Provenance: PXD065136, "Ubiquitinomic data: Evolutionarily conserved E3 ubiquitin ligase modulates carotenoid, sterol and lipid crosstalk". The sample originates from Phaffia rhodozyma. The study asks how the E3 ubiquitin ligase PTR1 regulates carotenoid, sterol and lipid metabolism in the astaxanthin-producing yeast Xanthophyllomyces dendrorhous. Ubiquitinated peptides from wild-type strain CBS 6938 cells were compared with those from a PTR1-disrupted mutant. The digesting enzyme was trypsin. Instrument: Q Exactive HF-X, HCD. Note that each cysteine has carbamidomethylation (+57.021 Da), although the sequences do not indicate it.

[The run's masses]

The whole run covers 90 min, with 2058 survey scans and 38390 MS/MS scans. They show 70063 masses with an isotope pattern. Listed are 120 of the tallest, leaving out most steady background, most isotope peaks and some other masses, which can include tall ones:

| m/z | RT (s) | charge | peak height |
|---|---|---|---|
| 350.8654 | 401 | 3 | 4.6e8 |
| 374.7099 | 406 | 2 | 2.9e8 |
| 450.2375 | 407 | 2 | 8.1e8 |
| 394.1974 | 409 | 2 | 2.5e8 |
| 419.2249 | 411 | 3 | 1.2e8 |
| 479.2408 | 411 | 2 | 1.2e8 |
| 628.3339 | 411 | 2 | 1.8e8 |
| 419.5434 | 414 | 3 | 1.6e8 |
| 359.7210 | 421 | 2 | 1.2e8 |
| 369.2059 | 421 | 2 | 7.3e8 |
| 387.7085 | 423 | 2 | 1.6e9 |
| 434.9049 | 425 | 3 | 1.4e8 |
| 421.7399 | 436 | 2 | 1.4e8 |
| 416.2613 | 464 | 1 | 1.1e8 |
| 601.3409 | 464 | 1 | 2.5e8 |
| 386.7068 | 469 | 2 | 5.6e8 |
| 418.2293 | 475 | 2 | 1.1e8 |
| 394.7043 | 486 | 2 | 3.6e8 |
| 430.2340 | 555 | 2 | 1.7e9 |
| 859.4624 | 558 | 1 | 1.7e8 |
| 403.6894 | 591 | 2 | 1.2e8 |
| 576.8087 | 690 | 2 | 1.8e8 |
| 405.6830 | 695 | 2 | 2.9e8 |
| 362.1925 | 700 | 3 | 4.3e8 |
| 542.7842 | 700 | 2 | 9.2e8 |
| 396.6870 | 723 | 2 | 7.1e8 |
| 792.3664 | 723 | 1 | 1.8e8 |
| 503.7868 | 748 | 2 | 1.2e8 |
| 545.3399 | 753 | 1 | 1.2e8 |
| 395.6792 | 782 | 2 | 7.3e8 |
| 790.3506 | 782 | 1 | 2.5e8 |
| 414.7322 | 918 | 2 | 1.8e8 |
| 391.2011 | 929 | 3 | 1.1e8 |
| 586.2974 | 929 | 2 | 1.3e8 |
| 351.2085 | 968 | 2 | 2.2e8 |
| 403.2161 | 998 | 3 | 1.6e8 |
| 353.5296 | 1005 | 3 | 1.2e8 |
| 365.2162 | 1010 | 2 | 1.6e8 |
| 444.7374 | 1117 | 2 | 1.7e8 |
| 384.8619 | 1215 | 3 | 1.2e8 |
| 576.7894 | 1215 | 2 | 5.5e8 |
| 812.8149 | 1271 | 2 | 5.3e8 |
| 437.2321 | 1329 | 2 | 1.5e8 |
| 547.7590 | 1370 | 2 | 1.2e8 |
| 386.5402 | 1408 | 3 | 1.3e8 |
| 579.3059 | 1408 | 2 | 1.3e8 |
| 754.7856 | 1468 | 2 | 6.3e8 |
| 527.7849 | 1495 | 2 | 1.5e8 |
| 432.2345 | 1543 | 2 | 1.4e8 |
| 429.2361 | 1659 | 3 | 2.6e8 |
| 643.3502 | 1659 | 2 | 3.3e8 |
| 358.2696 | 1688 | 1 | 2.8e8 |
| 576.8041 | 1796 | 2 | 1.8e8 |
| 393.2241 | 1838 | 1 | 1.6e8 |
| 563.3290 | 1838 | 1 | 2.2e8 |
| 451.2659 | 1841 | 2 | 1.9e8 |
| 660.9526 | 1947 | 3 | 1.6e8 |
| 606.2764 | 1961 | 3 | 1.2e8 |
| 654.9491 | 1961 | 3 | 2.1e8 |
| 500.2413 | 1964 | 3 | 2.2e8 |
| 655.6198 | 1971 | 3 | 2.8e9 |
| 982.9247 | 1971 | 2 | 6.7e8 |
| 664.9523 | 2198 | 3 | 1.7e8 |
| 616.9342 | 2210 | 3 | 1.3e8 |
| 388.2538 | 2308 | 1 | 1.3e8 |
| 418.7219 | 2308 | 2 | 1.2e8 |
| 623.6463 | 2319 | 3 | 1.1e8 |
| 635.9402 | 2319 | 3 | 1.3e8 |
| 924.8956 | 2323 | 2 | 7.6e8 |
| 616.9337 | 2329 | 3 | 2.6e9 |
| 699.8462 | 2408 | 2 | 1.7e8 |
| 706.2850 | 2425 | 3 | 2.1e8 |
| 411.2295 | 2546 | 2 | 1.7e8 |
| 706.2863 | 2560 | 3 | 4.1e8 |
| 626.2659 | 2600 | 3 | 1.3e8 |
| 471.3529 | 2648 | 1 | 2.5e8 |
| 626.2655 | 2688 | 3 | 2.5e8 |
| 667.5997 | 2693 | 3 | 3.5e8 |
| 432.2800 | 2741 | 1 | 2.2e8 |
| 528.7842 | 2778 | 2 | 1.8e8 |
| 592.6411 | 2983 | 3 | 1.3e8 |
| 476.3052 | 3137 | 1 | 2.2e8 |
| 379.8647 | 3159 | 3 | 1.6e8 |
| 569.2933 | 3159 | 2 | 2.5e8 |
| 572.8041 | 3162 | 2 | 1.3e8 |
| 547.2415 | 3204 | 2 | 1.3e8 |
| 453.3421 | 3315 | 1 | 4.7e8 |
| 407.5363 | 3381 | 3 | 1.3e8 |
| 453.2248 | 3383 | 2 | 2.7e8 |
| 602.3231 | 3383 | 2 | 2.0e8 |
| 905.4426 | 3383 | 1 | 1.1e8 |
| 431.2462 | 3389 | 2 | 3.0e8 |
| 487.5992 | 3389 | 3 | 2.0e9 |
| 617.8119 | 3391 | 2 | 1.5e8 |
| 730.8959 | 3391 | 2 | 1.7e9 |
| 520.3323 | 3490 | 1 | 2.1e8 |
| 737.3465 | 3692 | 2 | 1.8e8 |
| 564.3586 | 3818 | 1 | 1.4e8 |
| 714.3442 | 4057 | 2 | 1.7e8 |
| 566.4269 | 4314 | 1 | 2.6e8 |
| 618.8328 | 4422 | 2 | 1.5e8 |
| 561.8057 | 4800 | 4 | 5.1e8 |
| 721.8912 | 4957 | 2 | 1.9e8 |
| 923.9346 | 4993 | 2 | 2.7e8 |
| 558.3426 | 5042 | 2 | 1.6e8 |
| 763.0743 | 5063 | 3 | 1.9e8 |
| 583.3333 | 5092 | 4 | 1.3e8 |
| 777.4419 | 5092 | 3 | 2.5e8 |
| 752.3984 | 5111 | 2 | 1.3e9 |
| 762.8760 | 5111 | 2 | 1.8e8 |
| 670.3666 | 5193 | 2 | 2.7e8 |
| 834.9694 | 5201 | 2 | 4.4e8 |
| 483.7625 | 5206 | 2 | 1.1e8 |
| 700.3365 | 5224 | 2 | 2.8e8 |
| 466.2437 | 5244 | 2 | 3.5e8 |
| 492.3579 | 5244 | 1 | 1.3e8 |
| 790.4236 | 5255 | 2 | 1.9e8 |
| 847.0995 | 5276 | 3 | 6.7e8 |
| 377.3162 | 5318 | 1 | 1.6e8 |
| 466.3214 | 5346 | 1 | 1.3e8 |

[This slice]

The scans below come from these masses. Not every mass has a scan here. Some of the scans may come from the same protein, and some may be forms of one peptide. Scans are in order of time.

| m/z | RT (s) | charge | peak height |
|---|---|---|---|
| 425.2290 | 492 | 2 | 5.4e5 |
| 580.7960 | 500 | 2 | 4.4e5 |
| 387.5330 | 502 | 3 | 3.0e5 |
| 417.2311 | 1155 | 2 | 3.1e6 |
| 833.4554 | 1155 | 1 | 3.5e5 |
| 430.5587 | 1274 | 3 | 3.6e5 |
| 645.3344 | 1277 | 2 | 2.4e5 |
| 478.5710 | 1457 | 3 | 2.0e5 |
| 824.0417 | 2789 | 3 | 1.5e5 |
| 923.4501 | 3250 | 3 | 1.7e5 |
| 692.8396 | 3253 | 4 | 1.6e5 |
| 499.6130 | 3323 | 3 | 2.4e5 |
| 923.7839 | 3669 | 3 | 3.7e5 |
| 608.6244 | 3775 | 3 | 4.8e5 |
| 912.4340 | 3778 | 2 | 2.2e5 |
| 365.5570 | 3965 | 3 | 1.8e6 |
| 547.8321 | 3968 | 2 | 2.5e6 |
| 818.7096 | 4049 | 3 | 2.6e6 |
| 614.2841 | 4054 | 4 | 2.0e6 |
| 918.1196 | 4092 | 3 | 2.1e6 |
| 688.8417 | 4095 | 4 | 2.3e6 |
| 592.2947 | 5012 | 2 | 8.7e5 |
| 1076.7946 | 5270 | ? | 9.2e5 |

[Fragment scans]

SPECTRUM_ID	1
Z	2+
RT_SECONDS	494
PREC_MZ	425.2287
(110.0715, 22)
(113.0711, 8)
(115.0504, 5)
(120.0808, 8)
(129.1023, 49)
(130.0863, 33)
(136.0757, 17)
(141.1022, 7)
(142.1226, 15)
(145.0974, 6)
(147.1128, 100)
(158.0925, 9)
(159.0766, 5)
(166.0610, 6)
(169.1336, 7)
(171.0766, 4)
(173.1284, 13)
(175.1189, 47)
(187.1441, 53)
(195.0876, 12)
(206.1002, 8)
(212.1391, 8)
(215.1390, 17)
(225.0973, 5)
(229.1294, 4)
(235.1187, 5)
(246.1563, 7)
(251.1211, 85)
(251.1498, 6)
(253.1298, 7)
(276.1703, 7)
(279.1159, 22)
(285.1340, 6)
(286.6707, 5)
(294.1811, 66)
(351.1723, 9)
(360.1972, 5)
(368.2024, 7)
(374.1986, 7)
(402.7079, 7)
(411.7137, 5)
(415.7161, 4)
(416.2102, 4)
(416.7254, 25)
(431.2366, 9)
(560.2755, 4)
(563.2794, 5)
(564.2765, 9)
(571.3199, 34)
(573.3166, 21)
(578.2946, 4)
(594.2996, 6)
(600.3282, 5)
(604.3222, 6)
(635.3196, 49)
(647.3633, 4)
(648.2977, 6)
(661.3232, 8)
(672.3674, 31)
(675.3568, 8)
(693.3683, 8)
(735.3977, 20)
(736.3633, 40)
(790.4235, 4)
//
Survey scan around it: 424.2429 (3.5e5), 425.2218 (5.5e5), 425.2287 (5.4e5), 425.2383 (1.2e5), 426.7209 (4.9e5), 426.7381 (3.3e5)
Peptide call: ITGGM(+15.99)QVK
Confidence: 0.99
From: 40s ribosomal protein s14 (A0A0F7SJD1, Phaffia rhodozyma)
Annotated peaks: y1-H2O at 129.1023, y1-NH3 at 130.0863, y1 at 147.1128, a2 at 187.1441, b2 at 215.1390, y6-CH4SO at 571.3199, y5 at 578.2946, y6 at 635.3196, y7-CH4SO at 672.3674, y7 at 736.3633
Probably co-isolated: RVNYAAR (2+), giving y1 at 175.1189, y2 at 246.1563, y5 at 594.2996, b5 at 604.3222, b6 at 675.3568, y6 at 693.3683

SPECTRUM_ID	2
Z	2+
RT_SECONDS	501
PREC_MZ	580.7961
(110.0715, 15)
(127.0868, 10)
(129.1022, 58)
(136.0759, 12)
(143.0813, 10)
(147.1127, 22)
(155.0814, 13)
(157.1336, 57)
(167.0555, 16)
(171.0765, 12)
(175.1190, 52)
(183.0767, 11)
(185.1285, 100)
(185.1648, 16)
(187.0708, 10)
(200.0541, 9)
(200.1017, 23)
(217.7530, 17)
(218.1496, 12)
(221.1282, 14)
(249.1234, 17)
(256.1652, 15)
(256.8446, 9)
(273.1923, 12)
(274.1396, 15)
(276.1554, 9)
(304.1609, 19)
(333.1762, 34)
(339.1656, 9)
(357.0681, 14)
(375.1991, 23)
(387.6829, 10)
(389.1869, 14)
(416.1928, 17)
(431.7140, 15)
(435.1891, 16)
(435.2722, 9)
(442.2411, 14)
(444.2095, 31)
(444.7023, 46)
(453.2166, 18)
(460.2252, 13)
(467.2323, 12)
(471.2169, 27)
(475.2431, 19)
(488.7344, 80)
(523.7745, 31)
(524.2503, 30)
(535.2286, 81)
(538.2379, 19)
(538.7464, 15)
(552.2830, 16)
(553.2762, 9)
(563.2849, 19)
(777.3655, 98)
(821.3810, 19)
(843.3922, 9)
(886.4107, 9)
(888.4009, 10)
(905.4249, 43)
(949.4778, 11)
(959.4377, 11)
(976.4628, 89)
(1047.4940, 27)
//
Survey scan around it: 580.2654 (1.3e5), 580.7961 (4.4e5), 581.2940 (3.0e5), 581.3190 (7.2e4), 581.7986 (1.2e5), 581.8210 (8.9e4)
Peptide call: LAAQK(+114.04)CAER
Confidence: 0.99
From: 40s ribosomal protein s14 (A0A0F7SJD1, Phaffia rhodozyma)
Annotated peaks: internal AA at 143.0813, a2 at 157.1336, y1 at 175.1190, b2 at 185.1285, internal AQ at 200.1017, b3 at 256.1652, y2 at 304.1609, y3 at 375.1991, y5 2+ at 389.1869, internal AQK(+114.04) at 442.2411, y6-H2O 2+ at 444.2095, y6-NH3 2+ at 444.7023, y6 2+ at 453.2166, y7 2+ at 488.7344, y8 2+ at 524.2503, y4 at 535.2286, y5 at 777.3655, y6-NH3 at 888.4009, y6 at 905.4249, y7-NH3 at 959.4377, y7 at 976.4628, y8 at 1047.4940

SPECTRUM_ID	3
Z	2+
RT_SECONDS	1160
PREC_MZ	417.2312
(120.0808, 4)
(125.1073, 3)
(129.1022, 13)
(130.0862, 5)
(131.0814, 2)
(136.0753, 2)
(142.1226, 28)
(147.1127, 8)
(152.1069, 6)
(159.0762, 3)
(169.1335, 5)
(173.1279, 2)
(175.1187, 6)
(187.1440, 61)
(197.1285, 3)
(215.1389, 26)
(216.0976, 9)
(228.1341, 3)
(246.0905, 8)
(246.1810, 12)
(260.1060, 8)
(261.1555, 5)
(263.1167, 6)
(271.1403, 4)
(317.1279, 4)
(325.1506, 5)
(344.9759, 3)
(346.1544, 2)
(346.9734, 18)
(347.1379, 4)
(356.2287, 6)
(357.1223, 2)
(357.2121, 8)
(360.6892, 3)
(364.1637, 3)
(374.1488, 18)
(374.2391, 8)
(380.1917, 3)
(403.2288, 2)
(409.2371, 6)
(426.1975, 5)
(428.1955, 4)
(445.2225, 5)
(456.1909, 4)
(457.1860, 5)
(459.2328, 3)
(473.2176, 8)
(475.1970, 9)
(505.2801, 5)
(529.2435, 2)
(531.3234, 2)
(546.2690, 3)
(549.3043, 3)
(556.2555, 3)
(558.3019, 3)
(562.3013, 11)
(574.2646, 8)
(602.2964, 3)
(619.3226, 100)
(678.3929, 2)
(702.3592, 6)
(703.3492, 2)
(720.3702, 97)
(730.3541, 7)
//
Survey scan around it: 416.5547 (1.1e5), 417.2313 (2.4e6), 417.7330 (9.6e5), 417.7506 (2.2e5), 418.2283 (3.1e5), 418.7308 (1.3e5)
Compared with scan 1, the neutral mass is about 16.00 Da lighter. Shared peaks include that scan's b2 and y1. Moved by the same mass: that scan's y5 to 562.3013, y6 to 619.3226, y7 to 720.3702.
Peptide call: ITGGMQVK
Confidence: 0.99
From: 40s ribosomal protein s14 (A0A0F7SJD1, Phaffia rhodozyma)
Annotated peaks: y1-H2O at 129.1022, y1-NH3 at 130.0862, internal TG-CO at 131.0814, y1 at 147.1127, internal TG at 159.0762, a2 at 187.1440, b2-H2O at 197.1285, b2 at 215.1389, internal TGG at 216.0976, internal QV at 228.1341, internal GGM at 246.0905, y2 at 246.1810, internal MQ at 260.1060, internal GMQ at 317.1279, internal TGGM at 347.1379, y3-H2O at 356.2287, y3-NH3 at 357.2121, y7 2+ at 360.6892, internal GGMQ at 374.1488, y3 at 374.2391, y4 at 505.2801, y5 at 562.3013, y6-NH3 at 602.2964, y6 at 619.3226, y7-H2O at 702.3592, y7-NH3 at 703.3492, y7 at 720.3702

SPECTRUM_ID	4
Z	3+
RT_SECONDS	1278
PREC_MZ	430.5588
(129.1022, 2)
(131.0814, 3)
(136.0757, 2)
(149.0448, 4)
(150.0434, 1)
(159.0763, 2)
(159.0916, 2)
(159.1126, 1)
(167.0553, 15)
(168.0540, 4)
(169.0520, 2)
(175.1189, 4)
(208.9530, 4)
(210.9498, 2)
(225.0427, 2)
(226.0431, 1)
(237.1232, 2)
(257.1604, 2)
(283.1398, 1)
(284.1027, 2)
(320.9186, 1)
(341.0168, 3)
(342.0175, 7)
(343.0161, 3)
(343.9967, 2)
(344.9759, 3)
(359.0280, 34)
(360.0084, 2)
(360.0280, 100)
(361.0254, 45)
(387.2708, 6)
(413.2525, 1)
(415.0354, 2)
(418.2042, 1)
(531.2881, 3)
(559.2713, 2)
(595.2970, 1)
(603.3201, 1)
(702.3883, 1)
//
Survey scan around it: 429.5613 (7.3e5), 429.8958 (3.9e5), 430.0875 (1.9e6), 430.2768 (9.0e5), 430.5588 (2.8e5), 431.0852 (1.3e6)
Peptide call: ITGGMQVK(+114.04)ADR
Confidence: 0.90
From: 40s ribosomal protein s14 (A0A0F7SJD1, Phaffia rhodozyma)
Annotated peaks: y1 at 175.1189, y4 at 603.3201, y5 at 702.3883

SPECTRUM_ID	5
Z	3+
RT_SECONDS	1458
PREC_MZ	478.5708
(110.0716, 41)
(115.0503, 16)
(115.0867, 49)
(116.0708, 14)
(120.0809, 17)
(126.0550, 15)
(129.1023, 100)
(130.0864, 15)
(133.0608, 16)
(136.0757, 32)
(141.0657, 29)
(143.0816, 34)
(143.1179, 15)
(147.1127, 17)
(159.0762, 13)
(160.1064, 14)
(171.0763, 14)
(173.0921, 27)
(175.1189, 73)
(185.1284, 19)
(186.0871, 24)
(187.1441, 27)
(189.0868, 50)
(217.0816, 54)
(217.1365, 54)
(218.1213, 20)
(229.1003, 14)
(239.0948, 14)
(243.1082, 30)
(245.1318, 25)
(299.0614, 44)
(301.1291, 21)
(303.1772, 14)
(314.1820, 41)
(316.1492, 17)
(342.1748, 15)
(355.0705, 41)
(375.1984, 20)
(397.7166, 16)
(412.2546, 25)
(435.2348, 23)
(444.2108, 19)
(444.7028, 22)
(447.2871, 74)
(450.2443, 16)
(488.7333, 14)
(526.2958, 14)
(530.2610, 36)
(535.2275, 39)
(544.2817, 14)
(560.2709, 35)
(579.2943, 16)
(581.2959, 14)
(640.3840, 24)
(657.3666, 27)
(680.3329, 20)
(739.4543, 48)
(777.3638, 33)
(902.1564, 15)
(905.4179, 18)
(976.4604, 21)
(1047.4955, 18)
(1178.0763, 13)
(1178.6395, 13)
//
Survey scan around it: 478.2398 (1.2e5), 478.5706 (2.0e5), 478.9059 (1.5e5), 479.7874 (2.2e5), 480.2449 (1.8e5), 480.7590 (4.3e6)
Against scan 2, this peptide measures about 273.11 Da heavier. The peaks in common include scan 2's y1, y3, y4, y5, y6, y7, y7 2+ and y8.
Peptide call: AAMLAAQK(+114.04)CAER
Confidence: 0.99
From: 40s ribosomal protein s14 (A0A0F7SJD1, Phaffia rhodozyma)
Annotated peaks: a2 at 115.0867, b2 at 143.0816, y1 at 175.1189, y3 at 375.1984, y6-H2O 2+ at 444.2108, y6-NH3 2+ at 444.7028, b8 2+ at 450.2443, y7 2+ at 488.7333, b9 2+ at 530.2610, y4 at 535.2275, y5 at 777.3638, y6 at 905.4179, y7 at 976.4604, y8 at 1047.4955

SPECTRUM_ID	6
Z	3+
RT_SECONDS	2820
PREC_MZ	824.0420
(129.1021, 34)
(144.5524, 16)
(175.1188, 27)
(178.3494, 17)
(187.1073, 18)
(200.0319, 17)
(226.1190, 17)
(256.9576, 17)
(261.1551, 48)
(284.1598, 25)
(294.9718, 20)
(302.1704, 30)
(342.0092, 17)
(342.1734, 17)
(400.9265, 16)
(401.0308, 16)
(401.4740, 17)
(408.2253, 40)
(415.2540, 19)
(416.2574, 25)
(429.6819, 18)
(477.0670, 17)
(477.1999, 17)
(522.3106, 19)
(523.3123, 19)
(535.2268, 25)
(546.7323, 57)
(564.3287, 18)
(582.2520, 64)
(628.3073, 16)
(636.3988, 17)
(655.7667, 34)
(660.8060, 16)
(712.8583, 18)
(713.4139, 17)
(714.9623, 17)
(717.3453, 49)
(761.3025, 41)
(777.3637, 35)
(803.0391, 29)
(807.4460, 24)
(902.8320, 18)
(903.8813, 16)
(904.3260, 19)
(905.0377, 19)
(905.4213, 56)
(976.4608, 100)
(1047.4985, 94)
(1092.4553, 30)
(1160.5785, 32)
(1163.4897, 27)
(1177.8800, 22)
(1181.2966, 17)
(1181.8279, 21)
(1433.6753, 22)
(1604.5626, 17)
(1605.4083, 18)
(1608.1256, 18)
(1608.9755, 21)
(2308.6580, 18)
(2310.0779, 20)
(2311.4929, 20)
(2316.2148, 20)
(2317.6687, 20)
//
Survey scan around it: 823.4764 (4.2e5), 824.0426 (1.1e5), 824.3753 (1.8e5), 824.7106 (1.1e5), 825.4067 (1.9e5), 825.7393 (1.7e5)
Against scan 5, this peptide measures about 1036.41 Da heavier. Shared peaks include that scan's y1, y4, y5, y6, y7 and y8.
Peptide call: ADRDESSPYAAM(+15.99)LAAQK(+114.04)CAER
Confidence: 0.99
From: 40s ribosomal protein s14 (A0A0F7SJD1, Phaffia rhodozyma)
Annotated peaks: y1 at 175.1188, b8 2+ at 429.6819, y4 at 535.2268, b10 2+ at 546.7323, b11 2+ at 582.2520, b12 2+ at 655.7667, b7 at 761.3025, y5 at 777.3637, y6 at 905.4213, y7 at 976.4608, y8 at 1047.4985, b10 at 1092.4553, y9 at 1160.5785, b11 at 1163.4897

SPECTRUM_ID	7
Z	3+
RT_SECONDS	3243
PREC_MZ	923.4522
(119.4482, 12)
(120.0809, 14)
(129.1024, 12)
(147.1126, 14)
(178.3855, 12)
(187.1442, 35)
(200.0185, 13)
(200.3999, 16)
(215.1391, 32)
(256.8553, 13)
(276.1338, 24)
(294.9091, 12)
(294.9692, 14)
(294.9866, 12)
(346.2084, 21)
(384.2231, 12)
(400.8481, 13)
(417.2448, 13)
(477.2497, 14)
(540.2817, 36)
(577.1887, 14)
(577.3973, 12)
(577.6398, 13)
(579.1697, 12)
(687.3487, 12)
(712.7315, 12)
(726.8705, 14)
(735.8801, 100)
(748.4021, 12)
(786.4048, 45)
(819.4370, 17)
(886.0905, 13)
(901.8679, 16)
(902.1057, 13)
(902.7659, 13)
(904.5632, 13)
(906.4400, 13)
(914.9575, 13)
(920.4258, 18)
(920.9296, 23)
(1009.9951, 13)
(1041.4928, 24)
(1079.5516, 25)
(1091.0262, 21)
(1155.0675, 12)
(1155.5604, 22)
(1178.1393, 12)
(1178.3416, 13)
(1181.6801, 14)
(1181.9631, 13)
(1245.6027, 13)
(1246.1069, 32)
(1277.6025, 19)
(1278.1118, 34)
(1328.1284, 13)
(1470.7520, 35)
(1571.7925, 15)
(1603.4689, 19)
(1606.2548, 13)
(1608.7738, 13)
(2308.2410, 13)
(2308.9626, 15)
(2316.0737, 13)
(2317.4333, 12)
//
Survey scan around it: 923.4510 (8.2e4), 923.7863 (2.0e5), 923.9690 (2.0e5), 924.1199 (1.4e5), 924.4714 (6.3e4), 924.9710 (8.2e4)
Compared with scan 3, this peptide measures about 1934.89 Da heavier. The peaks in common include scan 3's b2 and y1. Moved by the same mass, divided by the ion's charge: scan 3's y7 2+ to 1328.1284 (y24 2+ here).
Peptide call: ITGGMQVK(+114.04)ADRDESSPYAAM(+15.99)LAAQK
Confidence: 0.99
From: 40s ribosomal protein s14 (A0A0F7SJD1, Phaffia rhodozyma)
Annotated peaks: y1-H2O at 129.1024, y1 at 147.1126, a2 at 187.1442, b2 at 215.1391, y3 at 346.2084, internal LAAQ at 384.2231, y4 at 417.2448, y10 2+ at 540.2817, b7 at 687.3487, y7 at 748.4021, y8 at 819.4370, y17 2+ at 920.4258, y17 2+ 13C at 920.9296, y18 2+ at 1041.4928, y10 at 1079.5516, y19 2+ at 1091.0262, y20 2+ at 1155.0675, y20 2+ 13C at 1155.5604, y23-CH4SO 2+ at 1245.6027, y23-CH4SO 2+ 13C at 1246.1069, y23 2+ at 1277.6025, y23 2+ 13C at 1278.1118, y24 2+ at 1328.1284

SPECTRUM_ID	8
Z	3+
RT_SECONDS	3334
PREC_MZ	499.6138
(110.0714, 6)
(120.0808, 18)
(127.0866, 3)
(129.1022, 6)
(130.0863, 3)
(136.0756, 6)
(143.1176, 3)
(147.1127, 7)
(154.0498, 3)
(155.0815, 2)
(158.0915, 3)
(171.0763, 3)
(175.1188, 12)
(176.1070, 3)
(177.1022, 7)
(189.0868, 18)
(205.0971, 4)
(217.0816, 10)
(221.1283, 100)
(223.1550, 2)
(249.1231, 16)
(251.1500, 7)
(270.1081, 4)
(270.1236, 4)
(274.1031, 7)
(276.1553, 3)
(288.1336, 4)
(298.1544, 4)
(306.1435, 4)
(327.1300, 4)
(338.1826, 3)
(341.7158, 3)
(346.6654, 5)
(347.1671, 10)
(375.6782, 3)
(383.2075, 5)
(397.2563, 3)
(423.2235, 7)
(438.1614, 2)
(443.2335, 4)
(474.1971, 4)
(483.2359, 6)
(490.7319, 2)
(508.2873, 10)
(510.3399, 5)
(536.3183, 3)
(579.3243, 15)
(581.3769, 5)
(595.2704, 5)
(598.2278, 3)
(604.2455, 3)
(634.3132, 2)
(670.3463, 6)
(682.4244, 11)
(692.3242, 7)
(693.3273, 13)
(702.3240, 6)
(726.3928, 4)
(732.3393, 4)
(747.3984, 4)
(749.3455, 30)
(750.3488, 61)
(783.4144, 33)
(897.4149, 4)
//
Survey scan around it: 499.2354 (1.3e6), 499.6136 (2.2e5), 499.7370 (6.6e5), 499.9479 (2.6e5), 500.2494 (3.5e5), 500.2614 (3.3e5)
Peptide call: CK(+114.04)EIGITALHIK
Confidence: 0.90
From: 40s ribosomal protein s14 (A0A0F7SJD1, Phaffia rhodozyma)
Annotated peaks: immonium H at 110.0714, y1-H2O at 129.1022, y1-NH3 at 130.0863, y1 at 147.1127, y6 2+ at 341.7158, y3 at 397.2563, y4 at 510.3399, y5 at 581.3769, y6 at 682.4244, b5 at 702.3240
Probably co-isolated: TFGPGDFEK (2+), giving b2 at 249.1231, y2 at 276.1553, b3 at 306.1435, y3 at 423.2235, y5 at 595.2704, y6 at 692.3242, y7 at 749.3455

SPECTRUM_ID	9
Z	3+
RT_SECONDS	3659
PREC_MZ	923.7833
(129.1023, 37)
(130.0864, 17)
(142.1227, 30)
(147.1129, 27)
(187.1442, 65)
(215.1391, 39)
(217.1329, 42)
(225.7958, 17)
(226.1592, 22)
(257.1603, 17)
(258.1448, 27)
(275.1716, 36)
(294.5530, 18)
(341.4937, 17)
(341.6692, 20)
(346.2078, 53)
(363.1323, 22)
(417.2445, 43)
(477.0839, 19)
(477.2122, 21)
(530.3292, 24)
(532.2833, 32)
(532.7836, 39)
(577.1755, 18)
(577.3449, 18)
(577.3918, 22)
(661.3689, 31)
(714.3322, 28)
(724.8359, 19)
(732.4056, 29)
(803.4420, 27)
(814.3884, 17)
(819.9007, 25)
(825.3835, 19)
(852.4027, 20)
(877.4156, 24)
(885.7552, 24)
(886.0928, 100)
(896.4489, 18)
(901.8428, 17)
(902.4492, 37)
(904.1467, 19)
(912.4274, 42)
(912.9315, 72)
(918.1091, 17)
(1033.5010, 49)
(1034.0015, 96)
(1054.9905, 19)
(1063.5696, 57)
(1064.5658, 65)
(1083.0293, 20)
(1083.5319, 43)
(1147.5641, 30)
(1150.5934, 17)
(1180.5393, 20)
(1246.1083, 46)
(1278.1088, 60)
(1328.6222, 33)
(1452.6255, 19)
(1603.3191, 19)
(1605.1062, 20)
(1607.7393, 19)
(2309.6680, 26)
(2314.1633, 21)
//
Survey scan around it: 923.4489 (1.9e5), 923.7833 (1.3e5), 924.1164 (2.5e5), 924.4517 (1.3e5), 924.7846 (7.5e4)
Peptide call: ITGGM(+15.99)QVK(+114.04)ADRDESSPYAAMLAAQK at M+1
Confidence: 0.65
Could also be: ITGGM(+15.99)Q(+0.98)VK(+114.04)ADRDESSPYAAMLAAQK, probability 0.35
From: 40s ribosomal protein s14 (A0A0F7SJD1, Phaffia rhodozyma)
Annotated peaks (best match): y1-H2O at 129.1023, y1-NH3 at 130.0864, y1 at 147.1129, a2 at 187.1442, b2 at 215.1391, y2-H2O at 257.1603, y2-NH3 at 258.1448, y2 at 275.1716, y3 at 346.2078, internal TGGM(+15.99) at 363.1323, y4 at 417.2445, y5 at 530.3292, y10 2+ at 532.2833, y10 2+ 13C at 532.7836, y6 at 661.3689, y7 at 732.4056, y8 at 803.4420, y24 3+ at 885.7552, y24 3+ 13C at 886.0928, y17 2+ at 912.4274, y17 2+ 13C at 912.9315, y18 2+ at 1033.5010, y18 2+ 13C at 1034.0015, y10 at 1063.5696, y10 13C at 1064.5658, y19 2+ at 1083.0293, y19 2+ 13C at 1083.5319, y11 at 1150.5934

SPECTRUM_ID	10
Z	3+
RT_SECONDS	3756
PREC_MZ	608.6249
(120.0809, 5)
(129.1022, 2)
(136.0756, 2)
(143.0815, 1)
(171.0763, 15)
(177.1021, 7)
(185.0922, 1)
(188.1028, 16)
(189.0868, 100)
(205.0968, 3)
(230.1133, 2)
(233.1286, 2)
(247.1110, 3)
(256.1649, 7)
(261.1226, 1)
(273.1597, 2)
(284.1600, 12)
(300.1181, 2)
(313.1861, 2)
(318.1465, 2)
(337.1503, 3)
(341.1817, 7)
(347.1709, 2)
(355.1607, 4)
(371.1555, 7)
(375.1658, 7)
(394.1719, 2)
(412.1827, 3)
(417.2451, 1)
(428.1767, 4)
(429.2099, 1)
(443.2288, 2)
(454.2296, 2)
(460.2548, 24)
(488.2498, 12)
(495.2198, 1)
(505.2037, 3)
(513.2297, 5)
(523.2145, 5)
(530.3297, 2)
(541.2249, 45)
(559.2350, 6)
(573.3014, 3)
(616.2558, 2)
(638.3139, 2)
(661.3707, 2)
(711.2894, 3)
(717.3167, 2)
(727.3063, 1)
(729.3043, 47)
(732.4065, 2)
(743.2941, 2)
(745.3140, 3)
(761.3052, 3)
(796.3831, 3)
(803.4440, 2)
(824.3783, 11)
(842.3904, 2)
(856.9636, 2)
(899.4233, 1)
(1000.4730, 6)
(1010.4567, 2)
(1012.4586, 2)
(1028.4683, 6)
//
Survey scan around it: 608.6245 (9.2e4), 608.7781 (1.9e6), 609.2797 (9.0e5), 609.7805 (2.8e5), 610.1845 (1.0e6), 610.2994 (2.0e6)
Peptide call: ADRDESSPYAAMLAAQK
Confidence: 0.90
From: 40s ribosomal protein s14 (A0A0F7SJD1, Phaffia rhodozyma)
Annotated peaks: y1-H2O at 129.1022, immonium Y at 136.0756, y4 at 417.2451, y5 at 530.3297, y6 at 661.3707, y7 at 732.4065, b7-H2O at 743.2941, b7 at 761.3052, y8 at 803.4440

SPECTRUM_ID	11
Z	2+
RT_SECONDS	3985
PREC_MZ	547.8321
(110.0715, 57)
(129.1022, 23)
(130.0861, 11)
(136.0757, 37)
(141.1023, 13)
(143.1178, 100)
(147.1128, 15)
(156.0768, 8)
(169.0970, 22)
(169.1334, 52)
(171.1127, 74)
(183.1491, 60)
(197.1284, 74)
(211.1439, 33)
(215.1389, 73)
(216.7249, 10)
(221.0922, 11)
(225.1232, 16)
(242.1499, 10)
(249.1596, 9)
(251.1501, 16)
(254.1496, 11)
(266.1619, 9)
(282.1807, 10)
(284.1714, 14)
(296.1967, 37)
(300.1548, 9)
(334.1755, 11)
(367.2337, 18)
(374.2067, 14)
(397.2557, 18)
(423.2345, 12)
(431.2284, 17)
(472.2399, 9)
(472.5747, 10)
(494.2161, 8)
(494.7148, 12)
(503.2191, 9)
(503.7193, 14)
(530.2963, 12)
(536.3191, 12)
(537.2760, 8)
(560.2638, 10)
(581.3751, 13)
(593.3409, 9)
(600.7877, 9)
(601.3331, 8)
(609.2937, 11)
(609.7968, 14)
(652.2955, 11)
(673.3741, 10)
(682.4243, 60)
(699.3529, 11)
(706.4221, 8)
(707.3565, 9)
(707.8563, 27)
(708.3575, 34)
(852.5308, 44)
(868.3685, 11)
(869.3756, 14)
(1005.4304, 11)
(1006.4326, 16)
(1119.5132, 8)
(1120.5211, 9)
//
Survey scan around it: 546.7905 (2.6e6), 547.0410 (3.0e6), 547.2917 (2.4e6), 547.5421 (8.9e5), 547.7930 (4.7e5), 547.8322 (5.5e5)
Against scan 8, the neutral mass is about 402.17 Da lighter. The peaks in common include that scan's y1, y3, y5 and y6. Shifted by that mass: that scan's b5 to 300.1548 (b3 here).
Peptide call: EIGITALHIK
Confidence: 0.90
Could also be: EIGITALIHK, probability 0.10
From: 40s ribosomal protein s14 (A0A0F7SJD1, Phaffia rhodozyma)
Annotated peaks (best match): immonium H at 110.0715, y1-H2O at 129.1022, y1-NH3 at 130.0861, y1 at 147.1128, a2 at 215.1389, b2-H2O at 225.1232, b3 at 300.1548, y3 at 397.2557, internal TALH at 423.2345, y5 at 581.3751, y6 at 682.4243, y8 at 852.5308
Probably co-isolated: AVAPLYGVPVVLHTDHCAHK (4+), giving b2 at 171.1127, b3 at 242.1499, y2 at 284.1714, y5 at 652.2955, y7 at 868.3685, y8 at 1005.4304

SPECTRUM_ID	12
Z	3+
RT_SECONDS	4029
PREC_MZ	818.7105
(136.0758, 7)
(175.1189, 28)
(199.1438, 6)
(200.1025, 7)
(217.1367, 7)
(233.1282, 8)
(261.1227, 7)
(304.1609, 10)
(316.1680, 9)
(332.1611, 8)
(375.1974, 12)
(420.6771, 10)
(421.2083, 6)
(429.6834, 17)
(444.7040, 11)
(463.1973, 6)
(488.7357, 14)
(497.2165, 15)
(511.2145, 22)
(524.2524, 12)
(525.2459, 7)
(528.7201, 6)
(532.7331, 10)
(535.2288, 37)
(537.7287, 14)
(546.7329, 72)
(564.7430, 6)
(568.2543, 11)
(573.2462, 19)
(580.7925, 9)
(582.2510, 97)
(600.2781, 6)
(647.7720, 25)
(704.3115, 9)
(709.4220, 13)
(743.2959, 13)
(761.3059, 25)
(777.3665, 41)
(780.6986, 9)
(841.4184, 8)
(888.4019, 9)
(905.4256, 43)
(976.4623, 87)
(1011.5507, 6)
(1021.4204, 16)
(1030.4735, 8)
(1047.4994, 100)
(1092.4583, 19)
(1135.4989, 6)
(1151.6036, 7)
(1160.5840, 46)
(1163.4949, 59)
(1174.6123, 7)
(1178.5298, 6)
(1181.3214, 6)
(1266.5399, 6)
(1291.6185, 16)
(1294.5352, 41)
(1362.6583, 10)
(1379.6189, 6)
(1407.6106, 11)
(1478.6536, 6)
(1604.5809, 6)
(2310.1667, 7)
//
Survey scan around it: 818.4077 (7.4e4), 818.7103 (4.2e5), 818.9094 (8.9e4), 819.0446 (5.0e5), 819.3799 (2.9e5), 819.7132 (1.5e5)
Compared with scan 6, the neutral mass is about 15.99 Da lighter. Shared peaks include scan 6's b11 2+, y1, y4, y5, y6, y7, y8 and y9. Moved by the same mass, divided by the ion's charge: that scan's b12 2+ to 647.7720.
Peptide call: ADRDESSPYAAMLAAQK(+114.04)CAER
Confidence: 0.99
From: 40s ribosomal protein s14 (A0A0F7SJD1, Phaffia rhodozyma)
Annotated peaks: immonium Y at 136.0758, y1 at 175.1189, internal AQ at 200.1025, internal PY-CO at 233.1282, internal PY at 261.1227, y2 at 304.1609, internal AML at 316.1680, internal PYA at 332.1611, y3 at 375.1974, b8-H2O 2+ at 420.6771, b8 2+ at 429.6834, y6-NH3 2+ at 444.7040, y7 2+ at 488.7357, b9 2+ at 511.2145, y8 2+ at 524.2524, y4 at 535.2288, b10-H2O 2+ at 537.7287, b10 2+ at 546.7329, b11-H2O 2+ at 573.2462, y9 2+ at 580.7925, b11 2+ at 582.2510, b12 2+ at 647.7720, b13 2+ at 704.3115, b7-H2O at 743.2959, b7 at 761.3059, y5 at 777.3665, y6-NH3 at 888.4019, y6 at 905.4256, y7 at 976.4623, b9 at 1021.4204, y8-NH3 at 1030.4735, y8 at 1047.4994, b10 at 1092.4583, a11 at 1135.4989, y9 at 1160.5840, b11 at 1163.4949, a12 at 1266.5399, y10 at 1291.6185, b12 at 1294.5352, y11 at 1362.6583, a13 at 1379.6189, b13 at 1407.6106, b14 at 1478.6536

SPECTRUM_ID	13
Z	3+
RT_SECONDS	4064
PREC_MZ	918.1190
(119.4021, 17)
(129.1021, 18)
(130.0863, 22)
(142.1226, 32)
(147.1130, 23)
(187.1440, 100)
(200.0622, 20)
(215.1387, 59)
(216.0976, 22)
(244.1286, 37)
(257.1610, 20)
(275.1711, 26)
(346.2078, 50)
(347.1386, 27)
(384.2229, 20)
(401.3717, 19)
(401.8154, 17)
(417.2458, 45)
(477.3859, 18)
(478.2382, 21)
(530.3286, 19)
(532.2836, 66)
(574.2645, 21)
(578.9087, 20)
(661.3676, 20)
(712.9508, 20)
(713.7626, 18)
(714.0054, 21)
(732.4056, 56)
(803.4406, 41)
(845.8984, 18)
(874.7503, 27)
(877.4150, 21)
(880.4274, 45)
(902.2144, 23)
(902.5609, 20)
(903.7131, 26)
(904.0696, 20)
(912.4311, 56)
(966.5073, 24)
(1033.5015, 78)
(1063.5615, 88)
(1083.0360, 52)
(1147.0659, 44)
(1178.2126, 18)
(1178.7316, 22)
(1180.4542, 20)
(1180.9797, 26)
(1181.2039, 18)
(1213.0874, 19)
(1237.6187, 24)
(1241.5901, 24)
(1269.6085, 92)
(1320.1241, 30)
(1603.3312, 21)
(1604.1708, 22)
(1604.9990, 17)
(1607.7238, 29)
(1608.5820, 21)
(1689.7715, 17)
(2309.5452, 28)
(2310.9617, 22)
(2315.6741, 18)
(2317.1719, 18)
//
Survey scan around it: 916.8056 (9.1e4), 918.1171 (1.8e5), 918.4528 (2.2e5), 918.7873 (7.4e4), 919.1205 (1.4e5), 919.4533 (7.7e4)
Against scan 7, the neutral mass is about 16.00 Da lighter. Recurring here: that scan's b2, y1, y3 and y4. Moved by the same mass, divided by the ion's charge: that scan's y7 to 732.4056, y8 to 803.4406, y10 to 1063.5615, y10 2+ to 532.2836, y17 2+ to 912.4311.
Peptide call: ITGGMQVK(+114.04)ADRDESSPYAAMLAAQK
Confidence: 0.99
From: 40s ribosomal protein s14 (A0A0F7SJD1, Phaffia rhodozyma)
Annotated peaks: y1-H2O at 129.1021, y1-NH3 at 130.0863, y1 at 147.1130, a2 at 187.1440, b2 at 215.1387, internal TGG at 216.0976, y2-H2O at 257.1610, y2 at 275.1711, y3 at 346.2078, internal TGGM at 347.1386, internal LAAQ at 384.2229, y4 at 417.2458, y5 at 530.3286, y10 2+ at 532.2836, y6 at 661.3676, y7 at 732.4056, y8 at 803.4406, y24 3+ at 880.4274, y17 2+ at 912.4311, y9 at 966.5073, y18 2+ at 1033.5015, y10 at 1063.5615, y19 2+ at 1083.0360, y20 2+ at 1147.0659, y12 at 1237.6187, y23 2+ at 1269.6085, y24 2+ at 1320.1241, b15 at 1689.7715

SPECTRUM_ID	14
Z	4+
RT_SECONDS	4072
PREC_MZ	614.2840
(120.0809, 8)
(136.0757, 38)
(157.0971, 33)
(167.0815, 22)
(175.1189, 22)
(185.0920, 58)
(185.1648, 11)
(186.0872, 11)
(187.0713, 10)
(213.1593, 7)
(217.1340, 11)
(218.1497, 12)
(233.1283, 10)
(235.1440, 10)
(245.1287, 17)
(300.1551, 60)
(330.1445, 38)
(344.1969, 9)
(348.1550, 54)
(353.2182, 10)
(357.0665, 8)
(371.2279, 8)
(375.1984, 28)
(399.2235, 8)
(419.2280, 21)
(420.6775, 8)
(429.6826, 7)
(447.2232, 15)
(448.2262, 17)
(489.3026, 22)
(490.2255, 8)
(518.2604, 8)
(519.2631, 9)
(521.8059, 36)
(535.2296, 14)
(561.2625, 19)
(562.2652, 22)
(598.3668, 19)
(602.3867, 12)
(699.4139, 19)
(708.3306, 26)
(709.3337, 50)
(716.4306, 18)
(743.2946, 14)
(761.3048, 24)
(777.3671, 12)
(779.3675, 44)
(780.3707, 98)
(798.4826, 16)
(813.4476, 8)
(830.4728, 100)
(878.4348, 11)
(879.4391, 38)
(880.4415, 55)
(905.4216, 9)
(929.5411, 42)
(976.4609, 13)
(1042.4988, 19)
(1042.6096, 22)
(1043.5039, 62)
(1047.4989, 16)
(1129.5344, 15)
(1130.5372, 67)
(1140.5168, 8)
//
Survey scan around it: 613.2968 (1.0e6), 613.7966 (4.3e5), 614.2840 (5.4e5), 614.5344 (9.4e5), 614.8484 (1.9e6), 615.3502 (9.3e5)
The same neutral mass as scan 12, at another charge. The peaks in common include that scan's b8 2+, y1, y3, y4, y5, y6, y7 and y8.
Peptide call: ADRDESSPYAAMLAAQK(+114.04)CAER
Confidence: 0.90
From: 40s ribosomal protein s14 (A0A0F7SJD1, Phaffia rhodozyma)
Annotated peaks: immonium Y at 136.0757, y1 at 175.1189, b2 at 187.0713, y3 at 375.1984, b8-H2O 2+ at 420.6775, b8 2+ at 429.6826, y4 at 535.2296, b7-H2O at 743.2946, b7 at 761.3048, y5 at 777.3671, y6 at 905.4216, y7 at 976.4609, y8 at 1047.4989
Probably co-isolated: GQPFVTPIGVGR (2+), giving b2 at 186.0872, y6 at 598.3668, y7 at 699.4139, y8 at 798.4826, y10 at 1042.6096

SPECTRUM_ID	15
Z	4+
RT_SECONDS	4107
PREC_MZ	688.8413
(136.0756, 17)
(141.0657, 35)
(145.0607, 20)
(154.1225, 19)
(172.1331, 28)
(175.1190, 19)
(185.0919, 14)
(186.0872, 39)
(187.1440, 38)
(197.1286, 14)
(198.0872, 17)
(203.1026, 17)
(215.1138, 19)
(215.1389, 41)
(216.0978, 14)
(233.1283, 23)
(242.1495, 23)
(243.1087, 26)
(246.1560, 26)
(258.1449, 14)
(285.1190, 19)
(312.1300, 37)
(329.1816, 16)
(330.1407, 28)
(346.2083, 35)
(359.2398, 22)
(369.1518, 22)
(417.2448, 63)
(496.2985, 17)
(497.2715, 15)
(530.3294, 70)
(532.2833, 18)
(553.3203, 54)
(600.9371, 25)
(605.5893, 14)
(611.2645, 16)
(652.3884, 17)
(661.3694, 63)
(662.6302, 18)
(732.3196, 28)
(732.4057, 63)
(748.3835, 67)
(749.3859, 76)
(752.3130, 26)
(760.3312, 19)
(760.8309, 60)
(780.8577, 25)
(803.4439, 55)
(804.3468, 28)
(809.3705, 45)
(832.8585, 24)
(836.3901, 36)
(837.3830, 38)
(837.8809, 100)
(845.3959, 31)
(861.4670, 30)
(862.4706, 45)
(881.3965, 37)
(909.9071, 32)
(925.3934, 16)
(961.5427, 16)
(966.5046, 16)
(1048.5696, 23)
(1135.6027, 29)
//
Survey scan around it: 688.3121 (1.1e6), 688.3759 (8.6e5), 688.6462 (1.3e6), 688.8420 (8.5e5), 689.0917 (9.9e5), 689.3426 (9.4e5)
Same neutral mass as scan 13, at another charge. The peaks in common include that scan's y3, y4, y5, y6, y7, y8, y9 and y10 2+.
Peptide call: ITGGMQVK(+114.04)ADRDESSPYAAMLAAQK
Confidence: 0.90
From: 40s ribosomal protein s14 (A0A0F7SJD1, Phaffia rhodozyma)
Annotated peaks: immonium Y at 136.0756, a2 at 187.1440, b2-H2O at 197.1286, internal TGG-H2O at 198.0872, b2 at 215.1389, internal TGG at 216.0978, y2-NH3 at 258.1449, b4 at 329.1816, y3 at 346.2083, y4 at 417.2448, y5 at 530.3294, y10 2+ at 532.2833, y6 at 661.3694, y7 at 732.4057, y8 at 803.4439, b15-H2O 2+ at 836.3901, b15 2+ at 845.3959, y9 at 966.5046

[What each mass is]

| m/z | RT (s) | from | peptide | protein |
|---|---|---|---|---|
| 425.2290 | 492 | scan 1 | ITGGM(+15.99)QVK | 40s ribosomal protein s14 (A0A0F7SJD1) |
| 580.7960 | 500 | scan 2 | LAAQK(+114.04)CAER | 40s ribosomal protein s14 (A0A0F7SJD1) |
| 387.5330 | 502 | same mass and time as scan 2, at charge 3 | LAAQK(+114.04)CAER | 40s ribosomal protein s14 (A0A0F7SJD1) |
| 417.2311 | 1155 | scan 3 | ITGGMQVK | 40s ribosomal protein s14 (A0A0F7SJD1) |
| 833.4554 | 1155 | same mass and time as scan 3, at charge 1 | ITGGMQVK | 40s ribosomal protein s14 (A0A0F7SJD1) |
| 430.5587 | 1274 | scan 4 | ITGGMQVK(+114.04)ADR | 40s ribosomal protein s14 (A0A0F7SJD1) |
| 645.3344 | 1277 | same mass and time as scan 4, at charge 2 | ITGGMQVK(+114.04)ADR | 40s ribosomal protein s14 (A0A0F7SJD1) |
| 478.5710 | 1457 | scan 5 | AAMLAAQK(+114.04)CAER | 40s ribosomal protein s14 (A0A0F7SJD1) |
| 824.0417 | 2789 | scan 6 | ADRDESSPYAAM(+15.99)LAAQK(+114.04)CAER | 40s ribosomal protein s14 (A0A0F7SJD1) |
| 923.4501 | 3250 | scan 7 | ITGGMQVK(+114.04)ADRDESSPYAAM(+15.99)LAAQK | 40s ribosomal protein s14 (A0A0F7SJD1) |
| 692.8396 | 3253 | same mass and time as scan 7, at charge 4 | ITGGMQVK(+114.04)ADRDESSPYAAM(+15.99)LAAQK | 40s ribosomal protein s14 (A0A0F7SJD1) |
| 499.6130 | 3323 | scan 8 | CK(+114.04)EIGITALHIK | 40s ribosomal protein s14 (A0A0F7SJD1) |
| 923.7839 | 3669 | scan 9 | ITGGM(+15.99)QVK(+114.04)ADRDESSPYAAMLAAQK at M+1 (uncertain) | 40s ribosomal protein s14 (A0A0F7SJD1) |
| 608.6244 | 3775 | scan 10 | ADRDESSPYAAMLAAQK | 40s ribosomal protein s14 (A0A0F7SJD1) |
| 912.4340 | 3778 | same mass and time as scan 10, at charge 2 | ADRDESSPYAAMLAAQK | 40s ribosomal protein s14 (A0A0F7SJD1) |
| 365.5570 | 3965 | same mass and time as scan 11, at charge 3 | EIGITALHIK | 40s ribosomal protein s14 (A0A0F7SJD1) |
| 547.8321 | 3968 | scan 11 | EIGITALHIK | 40s ribosomal protein s14 (A0A0F7SJD1) |
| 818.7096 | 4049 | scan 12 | ADRDESSPYAAMLAAQK(+114.04)CAER | 40s ribosomal protein s14 (A0A0F7SJD1) |
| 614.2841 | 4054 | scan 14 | ADRDESSPYAAMLAAQK(+114.04)CAER | 40s ribosomal protein s14 (A0A0F7SJD1) |
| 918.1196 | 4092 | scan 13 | ITGGMQVK(+114.04)ADRDESSPYAAMLAAQK | 40s ribosomal protein s14 (A0A0F7SJD1) |
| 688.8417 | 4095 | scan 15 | ITGGMQVK(+114.04)ADRDESSPYAAMLAAQK | 40s ribosomal protein s14 (A0A0F7SJD1) |
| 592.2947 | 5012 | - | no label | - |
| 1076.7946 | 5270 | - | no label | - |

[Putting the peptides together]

- Scans 1, 2, 3, 4, 5, 6, 7, 8, 9, 10, 11, 12, 13, 14 and 15: 9 peptides of 40s ribosomal protein s14 (A0A0F7SJD1, Phaffia rhodozyma). These scans cover residues 66-106 of its 161 residues.